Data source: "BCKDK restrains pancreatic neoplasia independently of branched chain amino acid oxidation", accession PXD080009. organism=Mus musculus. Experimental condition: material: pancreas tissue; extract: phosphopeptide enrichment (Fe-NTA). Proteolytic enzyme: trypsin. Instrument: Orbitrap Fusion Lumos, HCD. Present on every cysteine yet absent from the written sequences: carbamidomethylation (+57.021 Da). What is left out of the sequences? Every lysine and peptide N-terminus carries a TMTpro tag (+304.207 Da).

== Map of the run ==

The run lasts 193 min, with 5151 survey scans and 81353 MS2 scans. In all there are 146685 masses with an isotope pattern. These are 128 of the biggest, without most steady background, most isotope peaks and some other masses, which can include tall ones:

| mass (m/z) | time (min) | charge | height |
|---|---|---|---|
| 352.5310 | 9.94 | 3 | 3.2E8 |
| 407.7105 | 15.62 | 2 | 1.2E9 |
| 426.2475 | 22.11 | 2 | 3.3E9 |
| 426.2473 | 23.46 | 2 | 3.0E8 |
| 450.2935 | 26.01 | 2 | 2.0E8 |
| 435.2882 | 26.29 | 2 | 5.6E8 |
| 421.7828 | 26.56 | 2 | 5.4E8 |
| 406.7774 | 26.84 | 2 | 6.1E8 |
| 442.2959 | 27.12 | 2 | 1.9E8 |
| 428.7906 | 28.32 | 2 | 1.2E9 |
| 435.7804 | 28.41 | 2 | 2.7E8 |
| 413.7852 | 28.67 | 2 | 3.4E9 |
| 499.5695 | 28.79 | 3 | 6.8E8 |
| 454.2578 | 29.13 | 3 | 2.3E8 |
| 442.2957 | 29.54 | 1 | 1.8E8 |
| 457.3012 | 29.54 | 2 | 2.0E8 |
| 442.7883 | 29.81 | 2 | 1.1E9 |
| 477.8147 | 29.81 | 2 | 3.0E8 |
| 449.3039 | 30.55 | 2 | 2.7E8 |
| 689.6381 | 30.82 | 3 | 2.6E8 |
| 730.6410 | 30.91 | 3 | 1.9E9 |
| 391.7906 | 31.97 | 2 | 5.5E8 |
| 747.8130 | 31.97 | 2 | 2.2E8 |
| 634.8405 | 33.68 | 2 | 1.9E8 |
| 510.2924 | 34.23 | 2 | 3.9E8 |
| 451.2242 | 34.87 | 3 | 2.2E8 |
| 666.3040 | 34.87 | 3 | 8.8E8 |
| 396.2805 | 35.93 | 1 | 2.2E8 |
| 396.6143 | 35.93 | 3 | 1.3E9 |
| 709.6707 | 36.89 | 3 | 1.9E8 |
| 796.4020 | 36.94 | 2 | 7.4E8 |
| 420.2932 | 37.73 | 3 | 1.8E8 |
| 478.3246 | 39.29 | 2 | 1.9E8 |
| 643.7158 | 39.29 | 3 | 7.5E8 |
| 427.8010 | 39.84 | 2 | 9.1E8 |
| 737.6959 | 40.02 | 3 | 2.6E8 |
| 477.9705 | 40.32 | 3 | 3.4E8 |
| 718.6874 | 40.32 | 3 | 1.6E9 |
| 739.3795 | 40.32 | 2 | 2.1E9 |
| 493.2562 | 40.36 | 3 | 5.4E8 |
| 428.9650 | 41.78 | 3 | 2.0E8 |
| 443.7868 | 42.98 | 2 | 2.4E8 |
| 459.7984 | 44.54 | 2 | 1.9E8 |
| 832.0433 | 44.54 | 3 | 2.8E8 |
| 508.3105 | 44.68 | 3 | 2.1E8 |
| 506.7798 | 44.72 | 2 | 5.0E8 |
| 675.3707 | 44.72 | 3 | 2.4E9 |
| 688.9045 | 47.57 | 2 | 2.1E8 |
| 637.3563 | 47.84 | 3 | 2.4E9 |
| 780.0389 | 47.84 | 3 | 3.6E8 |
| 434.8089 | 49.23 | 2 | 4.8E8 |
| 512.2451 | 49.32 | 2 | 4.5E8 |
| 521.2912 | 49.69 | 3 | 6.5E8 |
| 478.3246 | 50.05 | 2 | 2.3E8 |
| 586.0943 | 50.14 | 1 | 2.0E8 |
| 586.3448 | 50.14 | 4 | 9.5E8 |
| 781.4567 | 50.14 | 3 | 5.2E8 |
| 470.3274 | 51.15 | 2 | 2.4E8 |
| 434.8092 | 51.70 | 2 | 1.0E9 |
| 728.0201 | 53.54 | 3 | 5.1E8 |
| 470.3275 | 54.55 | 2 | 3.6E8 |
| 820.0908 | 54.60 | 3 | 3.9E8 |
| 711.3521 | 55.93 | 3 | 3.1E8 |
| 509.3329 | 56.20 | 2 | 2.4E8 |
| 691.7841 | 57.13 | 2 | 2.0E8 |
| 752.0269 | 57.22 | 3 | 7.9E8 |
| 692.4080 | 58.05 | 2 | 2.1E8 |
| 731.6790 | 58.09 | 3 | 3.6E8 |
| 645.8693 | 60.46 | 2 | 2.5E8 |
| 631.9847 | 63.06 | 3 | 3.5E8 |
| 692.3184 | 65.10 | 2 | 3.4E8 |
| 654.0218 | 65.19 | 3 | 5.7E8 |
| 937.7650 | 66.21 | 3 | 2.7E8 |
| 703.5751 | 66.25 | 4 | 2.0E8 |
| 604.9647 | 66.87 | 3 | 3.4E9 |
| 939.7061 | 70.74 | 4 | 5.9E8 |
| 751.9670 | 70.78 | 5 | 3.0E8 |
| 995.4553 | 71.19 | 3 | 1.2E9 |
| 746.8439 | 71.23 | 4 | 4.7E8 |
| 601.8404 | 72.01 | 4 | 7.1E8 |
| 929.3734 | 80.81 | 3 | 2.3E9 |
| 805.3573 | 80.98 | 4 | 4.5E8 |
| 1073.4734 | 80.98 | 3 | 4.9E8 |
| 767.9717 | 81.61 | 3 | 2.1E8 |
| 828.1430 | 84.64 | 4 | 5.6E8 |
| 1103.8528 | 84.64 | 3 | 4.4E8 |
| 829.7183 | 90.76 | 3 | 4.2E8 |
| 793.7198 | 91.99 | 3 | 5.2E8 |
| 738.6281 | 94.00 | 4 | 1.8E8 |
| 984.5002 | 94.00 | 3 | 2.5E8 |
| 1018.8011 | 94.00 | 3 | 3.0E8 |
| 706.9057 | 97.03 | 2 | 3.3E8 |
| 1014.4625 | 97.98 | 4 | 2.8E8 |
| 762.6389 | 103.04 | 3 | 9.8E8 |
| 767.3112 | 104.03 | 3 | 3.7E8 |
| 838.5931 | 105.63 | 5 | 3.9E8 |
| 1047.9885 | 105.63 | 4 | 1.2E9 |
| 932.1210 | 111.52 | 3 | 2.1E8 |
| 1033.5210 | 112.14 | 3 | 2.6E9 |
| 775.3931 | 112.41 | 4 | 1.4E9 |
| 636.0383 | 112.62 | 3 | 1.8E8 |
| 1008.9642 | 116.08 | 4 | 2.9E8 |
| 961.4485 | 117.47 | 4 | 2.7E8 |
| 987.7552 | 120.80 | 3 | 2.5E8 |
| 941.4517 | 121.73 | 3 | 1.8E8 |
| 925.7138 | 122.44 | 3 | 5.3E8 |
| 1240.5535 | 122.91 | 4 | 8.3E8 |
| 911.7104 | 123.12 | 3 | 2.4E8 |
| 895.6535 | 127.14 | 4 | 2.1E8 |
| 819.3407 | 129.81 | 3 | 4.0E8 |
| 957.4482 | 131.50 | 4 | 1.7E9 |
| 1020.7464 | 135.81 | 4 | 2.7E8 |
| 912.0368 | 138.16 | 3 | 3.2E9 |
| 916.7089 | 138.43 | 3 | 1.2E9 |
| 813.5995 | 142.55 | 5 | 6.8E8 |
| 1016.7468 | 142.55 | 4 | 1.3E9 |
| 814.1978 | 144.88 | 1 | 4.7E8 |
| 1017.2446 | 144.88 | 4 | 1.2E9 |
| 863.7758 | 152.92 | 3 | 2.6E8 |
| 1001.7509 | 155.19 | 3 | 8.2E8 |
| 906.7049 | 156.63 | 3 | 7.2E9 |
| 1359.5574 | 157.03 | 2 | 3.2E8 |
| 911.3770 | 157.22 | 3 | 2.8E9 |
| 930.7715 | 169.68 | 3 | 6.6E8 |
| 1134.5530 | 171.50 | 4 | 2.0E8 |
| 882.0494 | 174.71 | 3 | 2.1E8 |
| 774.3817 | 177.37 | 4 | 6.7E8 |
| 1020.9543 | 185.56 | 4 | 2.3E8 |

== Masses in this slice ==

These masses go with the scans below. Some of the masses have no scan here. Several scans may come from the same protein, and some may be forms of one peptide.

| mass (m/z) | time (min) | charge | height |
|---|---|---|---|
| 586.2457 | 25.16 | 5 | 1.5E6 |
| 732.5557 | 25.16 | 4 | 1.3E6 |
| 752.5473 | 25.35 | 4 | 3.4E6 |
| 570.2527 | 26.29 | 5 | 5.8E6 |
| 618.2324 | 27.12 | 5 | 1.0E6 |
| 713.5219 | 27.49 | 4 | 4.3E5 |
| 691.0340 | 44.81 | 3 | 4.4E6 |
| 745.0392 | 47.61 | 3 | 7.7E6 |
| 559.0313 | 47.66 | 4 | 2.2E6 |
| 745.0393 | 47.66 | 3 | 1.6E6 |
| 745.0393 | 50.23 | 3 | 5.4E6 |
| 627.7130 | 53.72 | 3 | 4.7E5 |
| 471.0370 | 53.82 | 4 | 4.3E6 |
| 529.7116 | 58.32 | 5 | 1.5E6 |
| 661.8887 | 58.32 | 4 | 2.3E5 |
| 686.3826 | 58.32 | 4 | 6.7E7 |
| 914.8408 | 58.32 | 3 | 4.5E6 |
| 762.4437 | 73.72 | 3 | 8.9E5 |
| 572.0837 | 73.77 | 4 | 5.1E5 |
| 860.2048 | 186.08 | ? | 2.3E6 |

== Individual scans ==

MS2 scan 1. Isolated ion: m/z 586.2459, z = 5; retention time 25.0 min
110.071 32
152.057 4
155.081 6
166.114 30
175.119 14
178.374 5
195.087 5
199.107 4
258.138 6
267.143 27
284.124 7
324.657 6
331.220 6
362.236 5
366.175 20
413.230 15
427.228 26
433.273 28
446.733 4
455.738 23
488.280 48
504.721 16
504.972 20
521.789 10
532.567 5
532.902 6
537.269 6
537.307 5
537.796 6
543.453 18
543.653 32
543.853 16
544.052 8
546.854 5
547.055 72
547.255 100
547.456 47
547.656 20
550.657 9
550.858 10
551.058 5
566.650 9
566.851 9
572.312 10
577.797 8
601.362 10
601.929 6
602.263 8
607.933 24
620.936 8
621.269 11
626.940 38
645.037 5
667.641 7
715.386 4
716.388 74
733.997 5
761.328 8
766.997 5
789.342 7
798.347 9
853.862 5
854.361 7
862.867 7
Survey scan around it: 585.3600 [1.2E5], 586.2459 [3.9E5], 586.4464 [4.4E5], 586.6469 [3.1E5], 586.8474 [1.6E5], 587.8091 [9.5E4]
ID: GAPADHGPEGSGGERHS[Phospho]DT[Phospho]DSDRR (35%); else GAPADHGPEGS[Phospho]GGERHSDT[Phospho]DSDRR (25%); else GAPADHGPEGSGGERHS[Phospho]DTDS[Phospho]DRR (20%); else GAPADHGPEGS[Phospho]GGERHSDTDS[Phospho]DRR (10%)
These differ only in where the modification sits.
Annotation (first sequence):
716.388,b5
110.071,imm(H)
166.114,y2²⁺
433.273,b2
267.143,y4²⁺
427.228,b6²⁺
455.738,b7²⁺
366.175,y6-H3PO4²⁺
175.119,y1
601.362,b4
566.650,precursor-H3PO4⁵⁺
566.851,precursor-H3PO4⁵⁺ 13C
284.124,internal-PAD
331.220,y2
324.657,y5²⁺
258.138,y4-H2O²⁺
362.236,b1
446.733,b7-H2O²⁺

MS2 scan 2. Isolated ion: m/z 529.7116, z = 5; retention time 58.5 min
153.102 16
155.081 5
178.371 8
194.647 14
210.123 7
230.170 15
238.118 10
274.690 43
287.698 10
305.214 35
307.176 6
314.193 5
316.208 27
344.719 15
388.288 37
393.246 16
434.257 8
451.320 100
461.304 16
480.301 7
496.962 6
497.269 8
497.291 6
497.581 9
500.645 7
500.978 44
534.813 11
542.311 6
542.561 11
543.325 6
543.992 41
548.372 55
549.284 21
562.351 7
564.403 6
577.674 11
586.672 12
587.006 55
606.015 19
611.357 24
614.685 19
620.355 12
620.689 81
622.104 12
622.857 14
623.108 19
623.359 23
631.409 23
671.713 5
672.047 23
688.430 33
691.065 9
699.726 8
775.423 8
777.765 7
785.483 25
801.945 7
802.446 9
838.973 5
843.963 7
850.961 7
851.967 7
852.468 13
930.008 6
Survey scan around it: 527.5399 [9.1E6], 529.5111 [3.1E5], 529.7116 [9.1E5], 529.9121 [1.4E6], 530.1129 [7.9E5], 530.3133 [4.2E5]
ID: EDSKKEETPGT[Dehydrated]PK (90%)
Annotation:
451.320,y1
620.689,b8³⁺
548.372,y2
587.006,b7³⁺
500.978,b5³⁺
274.690,y2²⁺
543.992,b6³⁺
305.214,intact tag
688.430,y4
316.208,y3²⁺
785.483,y5
631.409,y3
672.047,b10³⁺
549.284,b2
393.246,y5²⁺
344.719,y4²⁺
534.813,b4²⁺
238.118,internal-PGT[Dehydrated]
434.257,b1
699.726,b11³⁺
562.351,internal-KE
155.081,internal-PG

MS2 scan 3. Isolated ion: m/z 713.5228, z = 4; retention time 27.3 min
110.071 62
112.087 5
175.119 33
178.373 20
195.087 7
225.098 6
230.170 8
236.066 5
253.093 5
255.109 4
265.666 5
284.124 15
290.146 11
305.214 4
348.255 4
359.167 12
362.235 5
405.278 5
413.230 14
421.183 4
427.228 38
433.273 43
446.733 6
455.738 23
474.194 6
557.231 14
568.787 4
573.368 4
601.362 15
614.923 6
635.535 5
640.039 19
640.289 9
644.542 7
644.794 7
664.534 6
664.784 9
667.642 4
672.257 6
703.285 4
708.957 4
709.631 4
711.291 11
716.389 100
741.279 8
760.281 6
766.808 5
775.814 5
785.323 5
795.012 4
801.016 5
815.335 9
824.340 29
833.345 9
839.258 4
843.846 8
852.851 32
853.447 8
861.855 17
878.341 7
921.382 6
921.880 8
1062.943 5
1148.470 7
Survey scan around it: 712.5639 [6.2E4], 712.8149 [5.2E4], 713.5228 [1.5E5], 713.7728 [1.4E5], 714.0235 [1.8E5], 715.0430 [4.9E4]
ID: GAPADHGPEGSGGERHS[Phospho]DT[Phospho]DS[Phospho]DR (45%); else GAPADHGPEGS[Phospho]GGERHS[Phospho]DTDS[Phospho]DR (25%); else GAPADHGPEGS[Phospho]GGERHSDT[Phospho]DS[Phospho]DR (20%)
These differ only in where the modification sits.
Annotation (first sequence):
716.389,b5
110.071,imm(H)
433.273,b2
427.228,b6²⁺
175.119,y1
455.738,b7²⁺
284.124,internal-PAD
601.362,b4
359.167,y3-H3PO4
290.146,y2
853.447,b6
195.087,internal-HG
474.194,y4-H3PO4
225.098,internal-DH-CO
446.733,b7-H2O²⁺
362.235,b1
405.278,a2
112.087,imm(R-NH3)
253.093,internal-DH
305.214,intact tag
573.368,a4
568.787,b9²⁺
421.183,internal-PADH

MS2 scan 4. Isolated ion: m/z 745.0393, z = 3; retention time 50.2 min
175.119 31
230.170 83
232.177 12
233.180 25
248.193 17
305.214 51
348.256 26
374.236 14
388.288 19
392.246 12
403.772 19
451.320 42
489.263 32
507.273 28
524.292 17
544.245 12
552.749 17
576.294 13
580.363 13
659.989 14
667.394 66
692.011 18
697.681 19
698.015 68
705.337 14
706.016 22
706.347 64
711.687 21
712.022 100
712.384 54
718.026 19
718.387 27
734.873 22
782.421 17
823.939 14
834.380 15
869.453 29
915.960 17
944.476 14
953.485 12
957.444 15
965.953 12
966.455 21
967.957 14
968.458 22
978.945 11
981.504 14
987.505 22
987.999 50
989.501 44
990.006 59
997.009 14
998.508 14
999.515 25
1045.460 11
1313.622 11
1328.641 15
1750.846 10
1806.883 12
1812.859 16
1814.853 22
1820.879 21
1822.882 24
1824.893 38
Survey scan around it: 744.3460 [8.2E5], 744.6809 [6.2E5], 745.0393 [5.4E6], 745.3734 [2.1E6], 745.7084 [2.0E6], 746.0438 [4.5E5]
ID: SDS[Phospho]EEKSDSEK (98%)
Annotation:
667.394,y3
712.384,precursor-H3PO4³⁺
305.214,intact tag
451.320,y1
489.263,b2-H2O
869.453,y5
507.273,b2
734.873,b8-H3PO4²⁺
782.421,y4
834.380,b5-H3PO4
705.337,b4-H3PO4
576.294,b3-H3PO4
580.363,y2
392.246,b1

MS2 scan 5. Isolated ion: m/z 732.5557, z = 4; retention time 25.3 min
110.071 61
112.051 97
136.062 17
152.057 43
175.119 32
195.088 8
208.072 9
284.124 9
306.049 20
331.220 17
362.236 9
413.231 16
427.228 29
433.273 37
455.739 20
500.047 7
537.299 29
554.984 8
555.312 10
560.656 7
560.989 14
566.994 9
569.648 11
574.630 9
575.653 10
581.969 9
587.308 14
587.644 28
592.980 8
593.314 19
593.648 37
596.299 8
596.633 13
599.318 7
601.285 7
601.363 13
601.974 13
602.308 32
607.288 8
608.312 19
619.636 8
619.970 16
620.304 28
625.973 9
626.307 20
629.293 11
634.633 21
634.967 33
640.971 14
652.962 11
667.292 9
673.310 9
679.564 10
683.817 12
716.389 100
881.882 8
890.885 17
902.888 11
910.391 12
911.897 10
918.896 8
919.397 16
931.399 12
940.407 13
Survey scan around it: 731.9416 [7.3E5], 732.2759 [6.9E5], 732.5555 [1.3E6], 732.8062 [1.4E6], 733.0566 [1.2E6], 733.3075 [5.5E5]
ID: GAPADHGPEGSGGERHS[Phospho]DTDS[Phospho]DRR (25%); else GAPADHGPEGSGGERHSDT[Phospho]DS[Phospho]DRR (25%); else GAPADHGPEGS[Phospho]GGERHSDTDS[Phospho]DRR (15%); else GAPADHGPEGS[Phospho]GGERHS[Phospho]DTDSDRR (10%)
These differ only in where the modification sits.
Annotation (first sequence):
716.389,b5
110.071,imm(H)
433.273,b2
175.119,y1
427.228,b6²⁺
455.739,b7²⁺
331.220,y2
601.363,b4
362.236,b1
284.124,internal-PAD

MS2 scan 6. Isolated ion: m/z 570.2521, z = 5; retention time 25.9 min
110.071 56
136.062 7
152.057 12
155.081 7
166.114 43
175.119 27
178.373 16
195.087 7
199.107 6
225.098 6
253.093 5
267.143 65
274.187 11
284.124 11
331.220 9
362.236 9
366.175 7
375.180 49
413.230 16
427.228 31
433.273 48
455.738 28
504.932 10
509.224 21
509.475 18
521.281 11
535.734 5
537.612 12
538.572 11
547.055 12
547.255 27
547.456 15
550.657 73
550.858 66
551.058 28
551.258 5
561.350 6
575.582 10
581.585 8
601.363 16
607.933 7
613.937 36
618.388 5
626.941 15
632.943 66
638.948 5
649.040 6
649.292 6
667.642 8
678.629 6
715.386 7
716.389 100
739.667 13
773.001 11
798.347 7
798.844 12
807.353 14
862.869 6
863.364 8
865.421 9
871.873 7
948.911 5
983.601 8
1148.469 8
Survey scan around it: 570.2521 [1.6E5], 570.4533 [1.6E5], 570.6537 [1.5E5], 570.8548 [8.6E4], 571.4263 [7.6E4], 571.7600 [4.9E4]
ID: GAPADHGPEGSGGERHS[Phospho]DTDSDRR (70%); else GAPADHGPEGSGGERHSDT[Phospho]DSDRR (20%); else GAPADHGPEGS[Phospho]GGERHSDTDSDRR (5%)
These differ only in where the modification sits.
Annotation (first sequence):
716.389,b5
550.657,precursor-H3PO4⁵⁺
550.858,precursor-H3PO4⁵⁺ 13C
267.143,y4²⁺
110.071,imm(H)
375.180,y6²⁺
433.273,b2
166.114,y2²⁺
427.228,b6²⁺
455.738,b7²⁺
551.058,precursor-H3PO4⁵⁺ 13C2
175.119,y1
601.363,b4
807.353,y15-H3PO4²⁺
284.124,internal-PAD
331.220,y2
362.236,b1
195.087,internal-HG
366.175,y6-H2O²⁺
155.081,internal-GP
871.873,y16-H3PO4²⁺
225.098,internal-DH-CO
948.911,y18-H3PO4²⁺
551.258,precursor-H3PO4⁵⁺ 13C3
253.093,internal-DH
535.734,y9-H3PO4²⁺

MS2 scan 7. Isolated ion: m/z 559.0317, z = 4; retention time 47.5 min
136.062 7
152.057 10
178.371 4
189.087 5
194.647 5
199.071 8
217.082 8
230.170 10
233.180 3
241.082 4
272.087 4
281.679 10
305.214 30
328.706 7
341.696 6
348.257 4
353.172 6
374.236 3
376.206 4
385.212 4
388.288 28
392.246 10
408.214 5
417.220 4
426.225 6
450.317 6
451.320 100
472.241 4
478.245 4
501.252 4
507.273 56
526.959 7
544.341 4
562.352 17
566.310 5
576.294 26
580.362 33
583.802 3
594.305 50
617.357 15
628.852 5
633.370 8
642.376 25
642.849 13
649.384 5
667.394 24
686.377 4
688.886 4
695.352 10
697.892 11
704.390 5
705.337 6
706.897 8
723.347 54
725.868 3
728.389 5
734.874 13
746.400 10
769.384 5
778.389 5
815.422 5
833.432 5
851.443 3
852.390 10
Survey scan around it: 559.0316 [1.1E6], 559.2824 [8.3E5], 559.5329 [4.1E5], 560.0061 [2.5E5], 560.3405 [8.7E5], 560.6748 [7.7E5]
Same neutral mass as scan 4, at another charge, but 3 min earlier. A modification may sit on another residue here, which would move the fragments between the two sites. The peaks in common include that scan's b1, b2, y1, y2 and y3.
ID: SDSEEKS[Phospho]DSEK (95%)
Annotation:
451.320,y1
507.273,b2
723.347,b4
594.305,b3
580.362,y2
305.214,intact tag
642.376,y6-H3PO4²⁺
667.394,y3
562.352,y2-H2O
734.874,b8-H3PO4²⁺
642.849,b6²⁺
281.679,y2-H2O²⁺
695.352,a4
852.390,b5
392.246,b1
706.897,y7-H3PO4²⁺
217.082,internal-SE
199.071,internal-SE-H2O
705.337,b4-H2O
426.225,y5-H3PO4²⁺
566.310,a3
189.087,internal-SE-CO
778.389,b9-H3PO4²⁺
649.384,y3-H2O
851.443,y5-H3PO4

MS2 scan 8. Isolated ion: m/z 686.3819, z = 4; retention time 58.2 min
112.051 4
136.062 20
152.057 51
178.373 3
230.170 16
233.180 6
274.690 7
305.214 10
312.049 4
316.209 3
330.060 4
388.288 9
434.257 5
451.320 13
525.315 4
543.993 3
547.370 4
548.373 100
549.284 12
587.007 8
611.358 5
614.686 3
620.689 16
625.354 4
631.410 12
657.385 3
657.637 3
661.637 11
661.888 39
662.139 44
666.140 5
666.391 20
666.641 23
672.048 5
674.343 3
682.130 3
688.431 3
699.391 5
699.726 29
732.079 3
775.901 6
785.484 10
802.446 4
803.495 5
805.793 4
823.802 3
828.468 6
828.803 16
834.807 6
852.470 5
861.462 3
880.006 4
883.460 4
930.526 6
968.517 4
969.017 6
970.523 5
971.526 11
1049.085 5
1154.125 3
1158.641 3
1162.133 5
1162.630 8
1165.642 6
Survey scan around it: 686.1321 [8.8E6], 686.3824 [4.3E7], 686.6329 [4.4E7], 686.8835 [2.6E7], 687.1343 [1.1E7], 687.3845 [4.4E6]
Relative to scan 2, the neutral mass is about 97.98 Da heavier. Shared peaks include scan 2's b2, b6³⁺, b7³⁺, b8³⁺, b10³⁺, y1, y2 and y2²⁺. Moved by the same mass: scan 2's y5 to 883.460.
ID: EDSKKEETPGT[Phospho]PK (98%)
Annotation:
548.373,y2
662.139,precursor-H3PO4⁴⁺ 13C
661.888,precursor-H3PO4⁴⁺
620.689,b8³⁺
451.320,y1
631.410,y3-H3PO4
549.284,b2
305.214,intact tag
785.484,y5-H3PO4
587.007,b7³⁺
274.690,y2²⁺
930.526,b8²⁺
434.257,b1
672.048,b10³⁺
1049.085,b11-H3PO4²⁺
880.006,b7²⁺
883.460,y5
543.993,b6³⁺
682.130,precursor-NH3⁴⁺
688.431,y4-H3PO4
732.079,y11³⁺
316.209,y3-H3PO4²⁺

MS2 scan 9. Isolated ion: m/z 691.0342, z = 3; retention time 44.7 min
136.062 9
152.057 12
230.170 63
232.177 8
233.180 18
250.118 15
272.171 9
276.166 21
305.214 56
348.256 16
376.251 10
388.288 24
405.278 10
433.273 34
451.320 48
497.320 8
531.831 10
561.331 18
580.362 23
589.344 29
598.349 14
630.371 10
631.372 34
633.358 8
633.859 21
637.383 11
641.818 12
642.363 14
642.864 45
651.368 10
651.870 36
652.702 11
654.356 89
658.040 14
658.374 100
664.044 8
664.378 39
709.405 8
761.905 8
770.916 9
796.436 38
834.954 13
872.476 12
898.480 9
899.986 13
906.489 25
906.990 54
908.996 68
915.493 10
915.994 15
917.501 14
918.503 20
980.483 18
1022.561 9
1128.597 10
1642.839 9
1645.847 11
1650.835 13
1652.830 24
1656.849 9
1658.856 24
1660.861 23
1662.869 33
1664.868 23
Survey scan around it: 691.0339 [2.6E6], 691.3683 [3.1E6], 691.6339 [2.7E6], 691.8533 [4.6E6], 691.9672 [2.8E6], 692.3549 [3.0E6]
ID: QQKS[Phospho]DSEEK (98%)
Annotation:
658.374,precursor-H3PO4³⁺
305.214,intact tag
451.320,y1
796.436,y4
433.273,b1
589.344,b5-H3PO4²⁺
580.362,y2
561.331,b2
980.483,y6-H3PO4
531.831,b4-H3PO4²⁺
405.278,a1
761.905,b8-H3PO4²⁺
497.320,b3²⁺
709.405,y3

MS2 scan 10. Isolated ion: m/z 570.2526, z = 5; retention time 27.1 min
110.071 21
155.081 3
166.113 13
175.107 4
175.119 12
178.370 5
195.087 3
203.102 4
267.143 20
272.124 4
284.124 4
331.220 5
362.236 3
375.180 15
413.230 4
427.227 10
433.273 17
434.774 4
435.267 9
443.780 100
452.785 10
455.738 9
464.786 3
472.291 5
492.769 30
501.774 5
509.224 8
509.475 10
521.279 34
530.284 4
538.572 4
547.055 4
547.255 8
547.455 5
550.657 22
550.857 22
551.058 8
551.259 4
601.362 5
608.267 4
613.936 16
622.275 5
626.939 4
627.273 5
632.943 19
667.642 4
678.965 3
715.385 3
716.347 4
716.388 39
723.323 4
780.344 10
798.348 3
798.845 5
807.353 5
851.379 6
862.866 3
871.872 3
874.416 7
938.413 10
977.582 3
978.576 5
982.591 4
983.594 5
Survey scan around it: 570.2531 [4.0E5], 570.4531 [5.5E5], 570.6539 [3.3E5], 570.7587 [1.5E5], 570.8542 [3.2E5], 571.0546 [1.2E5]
ID: GAPADHGPEGSGGERHS[Phospho]DTDSDRR (55%); else GAPADHGPEGS[Phospho]GGERHSDTDSDRR (40%)
These differ only in where the modification sits.
Annotation (first sequence):
716.388,b5
550.657,precursor-H3PO4⁵⁺
550.857,precursor-H3PO4⁵⁺ 13C
110.071,imm(H)
267.143,y4²⁺
433.273,b2
375.180,y6²⁺
166.113,y2²⁺
175.119,y1
427.227,b6²⁺
455.738,b7²⁺
551.058,precursor-H3PO4⁵⁺ 13C2
601.362,b4
331.220,y2
807.353,y15-H3PO4²⁺
284.124,internal-PAD
551.259,precursor-H3PO4⁵⁺ 13C3
362.236,b1
871.872,y16-H3PO4²⁺

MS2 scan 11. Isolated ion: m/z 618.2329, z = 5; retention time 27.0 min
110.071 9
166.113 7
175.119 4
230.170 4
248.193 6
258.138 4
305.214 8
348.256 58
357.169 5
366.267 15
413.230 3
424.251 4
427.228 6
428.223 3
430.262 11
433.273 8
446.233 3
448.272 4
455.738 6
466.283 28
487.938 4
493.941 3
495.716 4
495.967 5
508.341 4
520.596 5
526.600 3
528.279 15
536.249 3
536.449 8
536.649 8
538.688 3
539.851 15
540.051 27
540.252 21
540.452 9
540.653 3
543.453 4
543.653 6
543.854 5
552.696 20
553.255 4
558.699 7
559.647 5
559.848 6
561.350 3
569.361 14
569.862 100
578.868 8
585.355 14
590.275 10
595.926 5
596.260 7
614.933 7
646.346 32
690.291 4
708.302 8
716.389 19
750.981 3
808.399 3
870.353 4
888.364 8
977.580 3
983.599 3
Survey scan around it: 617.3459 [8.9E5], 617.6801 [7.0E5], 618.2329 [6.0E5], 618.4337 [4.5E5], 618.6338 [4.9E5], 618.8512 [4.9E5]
ID: GAPADHGPEGS[Phospho]GGERHS[Phospho]DT[Phospho]DS[Phospho]DRR (55%)
Annotation:
716.389,b5
110.071,imm(H)
433.273,b2
305.214,intact tag
166.113,y2²⁺
427.228,b6²⁺
455.738,b7²⁺
175.119,y1
258.138,y4-H3PO4²⁺

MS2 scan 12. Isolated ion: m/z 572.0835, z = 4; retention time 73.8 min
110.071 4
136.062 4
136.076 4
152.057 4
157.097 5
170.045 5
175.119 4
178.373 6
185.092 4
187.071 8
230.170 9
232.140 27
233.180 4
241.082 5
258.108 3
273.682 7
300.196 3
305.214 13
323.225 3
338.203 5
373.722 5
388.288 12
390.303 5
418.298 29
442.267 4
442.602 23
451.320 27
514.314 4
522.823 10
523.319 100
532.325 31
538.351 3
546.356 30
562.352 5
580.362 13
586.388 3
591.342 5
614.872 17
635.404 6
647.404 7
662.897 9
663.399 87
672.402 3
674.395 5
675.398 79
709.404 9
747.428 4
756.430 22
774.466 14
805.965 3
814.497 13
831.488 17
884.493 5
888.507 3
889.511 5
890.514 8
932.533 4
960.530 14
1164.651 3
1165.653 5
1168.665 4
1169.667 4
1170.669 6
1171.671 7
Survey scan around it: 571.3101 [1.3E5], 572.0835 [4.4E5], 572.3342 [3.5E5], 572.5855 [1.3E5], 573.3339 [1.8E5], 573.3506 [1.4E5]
ID: IQEVGEPSKEEK (99%)
Annotation:
663.399,y6²⁺
675.398,b3
546.356,b2
418.298,b1
451.320,y1
442.602,y6³⁺
756.430,y8²⁺
831.488,b5
614.872,y5²⁺
960.530,b6
774.466,b4
305.214,intact tag
580.362,y2
709.404,y3
187.071,internal-GE
647.404,a3
390.303,a1
562.352,y2-H2O
157.097,internal-VG
185.092,internal-PS
747.428,y8-H2O²⁺
932.533,a6
805.965,y9²⁺
258.108,internal-QE

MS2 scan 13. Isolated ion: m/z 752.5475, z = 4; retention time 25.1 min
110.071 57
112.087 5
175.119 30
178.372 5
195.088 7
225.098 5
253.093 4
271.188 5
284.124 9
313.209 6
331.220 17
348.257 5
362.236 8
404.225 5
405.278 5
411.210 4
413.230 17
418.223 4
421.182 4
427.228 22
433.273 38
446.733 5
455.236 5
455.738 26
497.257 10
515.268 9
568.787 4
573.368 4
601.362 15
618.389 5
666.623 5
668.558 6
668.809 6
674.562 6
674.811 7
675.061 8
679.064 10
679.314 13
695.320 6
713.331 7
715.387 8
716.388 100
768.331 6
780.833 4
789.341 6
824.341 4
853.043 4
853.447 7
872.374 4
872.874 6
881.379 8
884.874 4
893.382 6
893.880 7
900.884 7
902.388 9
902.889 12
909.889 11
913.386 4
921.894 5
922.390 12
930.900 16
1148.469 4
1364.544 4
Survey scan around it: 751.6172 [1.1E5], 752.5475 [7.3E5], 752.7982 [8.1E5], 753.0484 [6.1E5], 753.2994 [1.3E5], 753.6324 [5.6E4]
ID: GAPADHGPEGSGGERHS[Phospho]DT[Phospho]DS[Phospho]DRR (30%); else GAPADHGPEGS[Phospho]GGERHS[Phospho]DTDS[Phospho]DRR (30%); else GAPADHGPEGS[Phospho]GGERHSDT[Phospho]DS[Phospho]DRR (20%)
These differ only in where the modification sits.
Annotation (first sequence):
716.388,b5
110.071,imm(H)
433.273,b2
175.119,y1
455.738,b7²⁺
427.228,b6²⁺
331.220,y2
601.362,b4
284.124,internal-PAD
515.268,y4-H3PO4
362.236,b1
853.447,b6
195.088,internal-HG
313.209,y2-H2O
405.278,a2
225.098,internal-DH-CO
112.087,imm(R-NH3)
446.733,b7-H2O²⁺
421.182,internal-PADH
568.787,b9²⁺
573.368,a4
418.223,b6-H2O²⁺
253.093,internal-DH

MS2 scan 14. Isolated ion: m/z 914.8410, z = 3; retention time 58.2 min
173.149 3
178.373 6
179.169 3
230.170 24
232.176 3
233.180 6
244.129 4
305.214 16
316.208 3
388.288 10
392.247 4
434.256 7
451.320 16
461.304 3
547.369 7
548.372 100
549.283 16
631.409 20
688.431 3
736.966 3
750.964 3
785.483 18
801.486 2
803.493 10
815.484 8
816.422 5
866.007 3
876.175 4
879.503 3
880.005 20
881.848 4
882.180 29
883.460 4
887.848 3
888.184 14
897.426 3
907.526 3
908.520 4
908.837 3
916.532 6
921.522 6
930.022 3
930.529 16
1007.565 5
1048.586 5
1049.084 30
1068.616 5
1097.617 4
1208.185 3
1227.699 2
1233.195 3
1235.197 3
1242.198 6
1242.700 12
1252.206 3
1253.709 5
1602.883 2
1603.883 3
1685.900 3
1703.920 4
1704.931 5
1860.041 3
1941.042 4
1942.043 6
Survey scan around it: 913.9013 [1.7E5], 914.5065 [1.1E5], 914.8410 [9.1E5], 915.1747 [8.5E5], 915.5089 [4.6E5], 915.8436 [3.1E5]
Same neutral mass as scan 8, in a different charge state and at about the same time. Recurring here: that scan's b1, b2, b7²⁺, b8²⁺, y1, y2 and y5.
ID: EDSKKEETPGT[Phospho]PK (99%)
Annotation:
548.372,y2
1049.084,b11-H3PO4²⁺
882.180,precursor-H3PO4³⁺
880.005,b7²⁺
631.409,y3-H3PO4
785.483,y5-H3PO4
930.529,b8²⁺
549.283,b2
451.320,y1
305.214,intact tag
815.484,b6²⁺
434.256,b1
921.522,b8-H2O²⁺
1007.565,b10²⁺
1068.616,b4
883.460,y5
1097.617,y11²⁺
688.431,y4-H3PO4
316.208,y3-H3PO4²⁺
908.837,precursor-H2O³⁺
750.964,b5²⁺
1860.041,b8

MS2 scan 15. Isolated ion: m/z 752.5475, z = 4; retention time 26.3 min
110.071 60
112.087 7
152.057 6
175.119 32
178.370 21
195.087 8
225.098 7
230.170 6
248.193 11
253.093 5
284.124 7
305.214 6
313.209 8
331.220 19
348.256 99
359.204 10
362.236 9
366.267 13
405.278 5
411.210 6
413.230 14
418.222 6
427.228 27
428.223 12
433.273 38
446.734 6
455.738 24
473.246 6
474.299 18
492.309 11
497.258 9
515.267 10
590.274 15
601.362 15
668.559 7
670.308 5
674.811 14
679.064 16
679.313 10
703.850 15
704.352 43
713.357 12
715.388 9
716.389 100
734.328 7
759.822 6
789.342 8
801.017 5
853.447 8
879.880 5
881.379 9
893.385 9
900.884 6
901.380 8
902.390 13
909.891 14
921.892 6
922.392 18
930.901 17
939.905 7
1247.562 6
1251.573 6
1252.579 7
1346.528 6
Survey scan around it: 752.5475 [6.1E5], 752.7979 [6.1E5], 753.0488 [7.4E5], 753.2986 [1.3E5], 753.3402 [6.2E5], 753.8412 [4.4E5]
ID: GAPADHGPEGSGGERHS[Phospho]DT[Phospho]DS[Phospho]DRR (35%); else GAPADHGPEGS[Phospho]GGERHS[Phospho]DTDS[Phospho]DRR (30%); else GAPADHGPEGS[Phospho]GGERHSDT[Phospho]DS[Phospho]DRR (20%)
These differ only in where the modification sits.
Annotation (first sequence):
716.389,b5
110.071,imm(H)
433.273,b2
175.119,y1
427.228,b6²⁺
455.738,b7²⁺
331.220,y2
601.362,b4
515.267,y4-H3PO4
362.236,b1
313.209,y2-H2O
853.447,b6
284.124,internal-PAD
112.087,imm(R-NH3)
446.734,b7-H2O²⁺
305.214,intact tag
418.222,b6-H2O²⁺
405.278,a2

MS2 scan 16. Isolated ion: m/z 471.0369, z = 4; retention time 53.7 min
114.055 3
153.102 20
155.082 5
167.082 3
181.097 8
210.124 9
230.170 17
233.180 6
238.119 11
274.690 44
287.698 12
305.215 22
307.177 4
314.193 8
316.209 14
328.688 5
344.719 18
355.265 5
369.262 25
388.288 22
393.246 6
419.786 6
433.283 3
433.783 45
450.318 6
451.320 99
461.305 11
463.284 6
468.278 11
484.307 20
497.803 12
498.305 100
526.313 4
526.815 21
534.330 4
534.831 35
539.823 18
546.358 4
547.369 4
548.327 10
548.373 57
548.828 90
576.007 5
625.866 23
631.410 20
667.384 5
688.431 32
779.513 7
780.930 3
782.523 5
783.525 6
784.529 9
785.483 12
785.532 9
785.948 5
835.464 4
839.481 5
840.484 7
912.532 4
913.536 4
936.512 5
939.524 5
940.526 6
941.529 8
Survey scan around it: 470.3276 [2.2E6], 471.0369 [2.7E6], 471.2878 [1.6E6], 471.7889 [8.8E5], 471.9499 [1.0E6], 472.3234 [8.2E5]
Compared with scan 2, this peptide measures about 763.40 Da lighter. The peaks in common include that scan's y2, y2²⁺, y3, y3²⁺, y4, y4²⁺, y5 and y5²⁺.
ID: KEETPGT[Dehydrated]PK (90%)
Annotation:
498.305,b3²⁺
451.320,y1
548.828,b4²⁺
548.373,y2
433.783,b2²⁺
274.690,y2²⁺
688.431,y4
369.262,b1²⁺
625.866,b6²⁺
305.215,intact tag
631.410,y3
153.102,internal-T[Dehydrated]P-CO
344.719,y4²⁺
539.823,b4-H2O²⁺
316.209,y3²⁺
785.483,y5
238.119,internal-PGT[Dehydrated]
181.097,internal-T[Dehydrated]P
393.246,y5²⁺
667.384,b7²⁺
155.082,internal-PG

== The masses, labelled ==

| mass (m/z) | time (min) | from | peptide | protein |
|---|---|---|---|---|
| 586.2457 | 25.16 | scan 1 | GAPADHGPEGSGGERHS[Phospho]DT[Phospho]DSDRR (site uncertain) | Sec62 |
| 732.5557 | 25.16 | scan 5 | GAPADHGPEGSGGERHS[Phospho]DTDS[Phospho]DRR (only a guess) | Sec62, if the peptide is right |
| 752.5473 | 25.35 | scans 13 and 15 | GAPADHGPEGSGGERHS[Phospho]DT[Phospho]DS[Phospho]DRR (site uncertain) | Sec62 |
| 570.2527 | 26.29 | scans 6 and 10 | GAPADHGPEGSGGERHS[Phospho]DTDSDRR (site uncertain) | Sec62 |
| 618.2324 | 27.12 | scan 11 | GAPADHGPEGS[Phospho]GGERHS[Phospho]DT[Phospho]DS[Phospho]DRR (uncertain) | Sec62, if the peptide is right |
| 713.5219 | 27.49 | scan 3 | GAPADHGPEGSGGERHS[Phospho]DT[Phospho]DS[Phospho]DR (site uncertain) | Sec62 |
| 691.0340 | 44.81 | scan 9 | QQKS[Phospho]DSEEK | Sec62 |
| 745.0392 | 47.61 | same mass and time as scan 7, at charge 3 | SDSEEKS[Phospho]DSEK | Sec62 |
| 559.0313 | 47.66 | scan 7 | SDSEEKS[Phospho]DSEK | Sec62 |
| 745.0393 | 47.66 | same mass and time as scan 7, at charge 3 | SDSEEKS[Phospho]DSEK | Sec62 |
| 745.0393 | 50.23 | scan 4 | SDS[Phospho]EEKSDSEK | Sec62 |
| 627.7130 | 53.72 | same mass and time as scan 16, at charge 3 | KEETPGT[Dehydrated]PK | Sec62 |
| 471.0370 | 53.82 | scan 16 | KEETPGT[Dehydrated]PK | Sec62 |
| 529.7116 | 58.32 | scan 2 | EDSKKEETPGT[Dehydrated]PK | Sec62 |
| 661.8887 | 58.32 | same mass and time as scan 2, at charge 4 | EDSKKEETPGT[Dehydrated]PK | Sec62 |
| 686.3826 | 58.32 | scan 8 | EDSKKEETPGT[Phospho]PK | Sec62 |
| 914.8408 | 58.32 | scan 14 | EDSKKEETPGT[Phospho]PK | Sec62 |
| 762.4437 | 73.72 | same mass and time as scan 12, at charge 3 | IQEVGEPSKEEK | Sec62 |
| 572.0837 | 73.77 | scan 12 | IQEVGEPSKEEK | Sec62 |
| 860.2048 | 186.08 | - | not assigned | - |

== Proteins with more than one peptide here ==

- Scans 1, 2, 3, 4, 6, 7, 8, 9, 10, 12, 14, 15 and 16: 7 peptides of Translocation protein SEC62 (Sec62, Q8BU14). These scans cover residues 11-22, 148-160, 304-317 and 325-348 of its 398 residues. Scans 5, 11 and 13 may belong here too.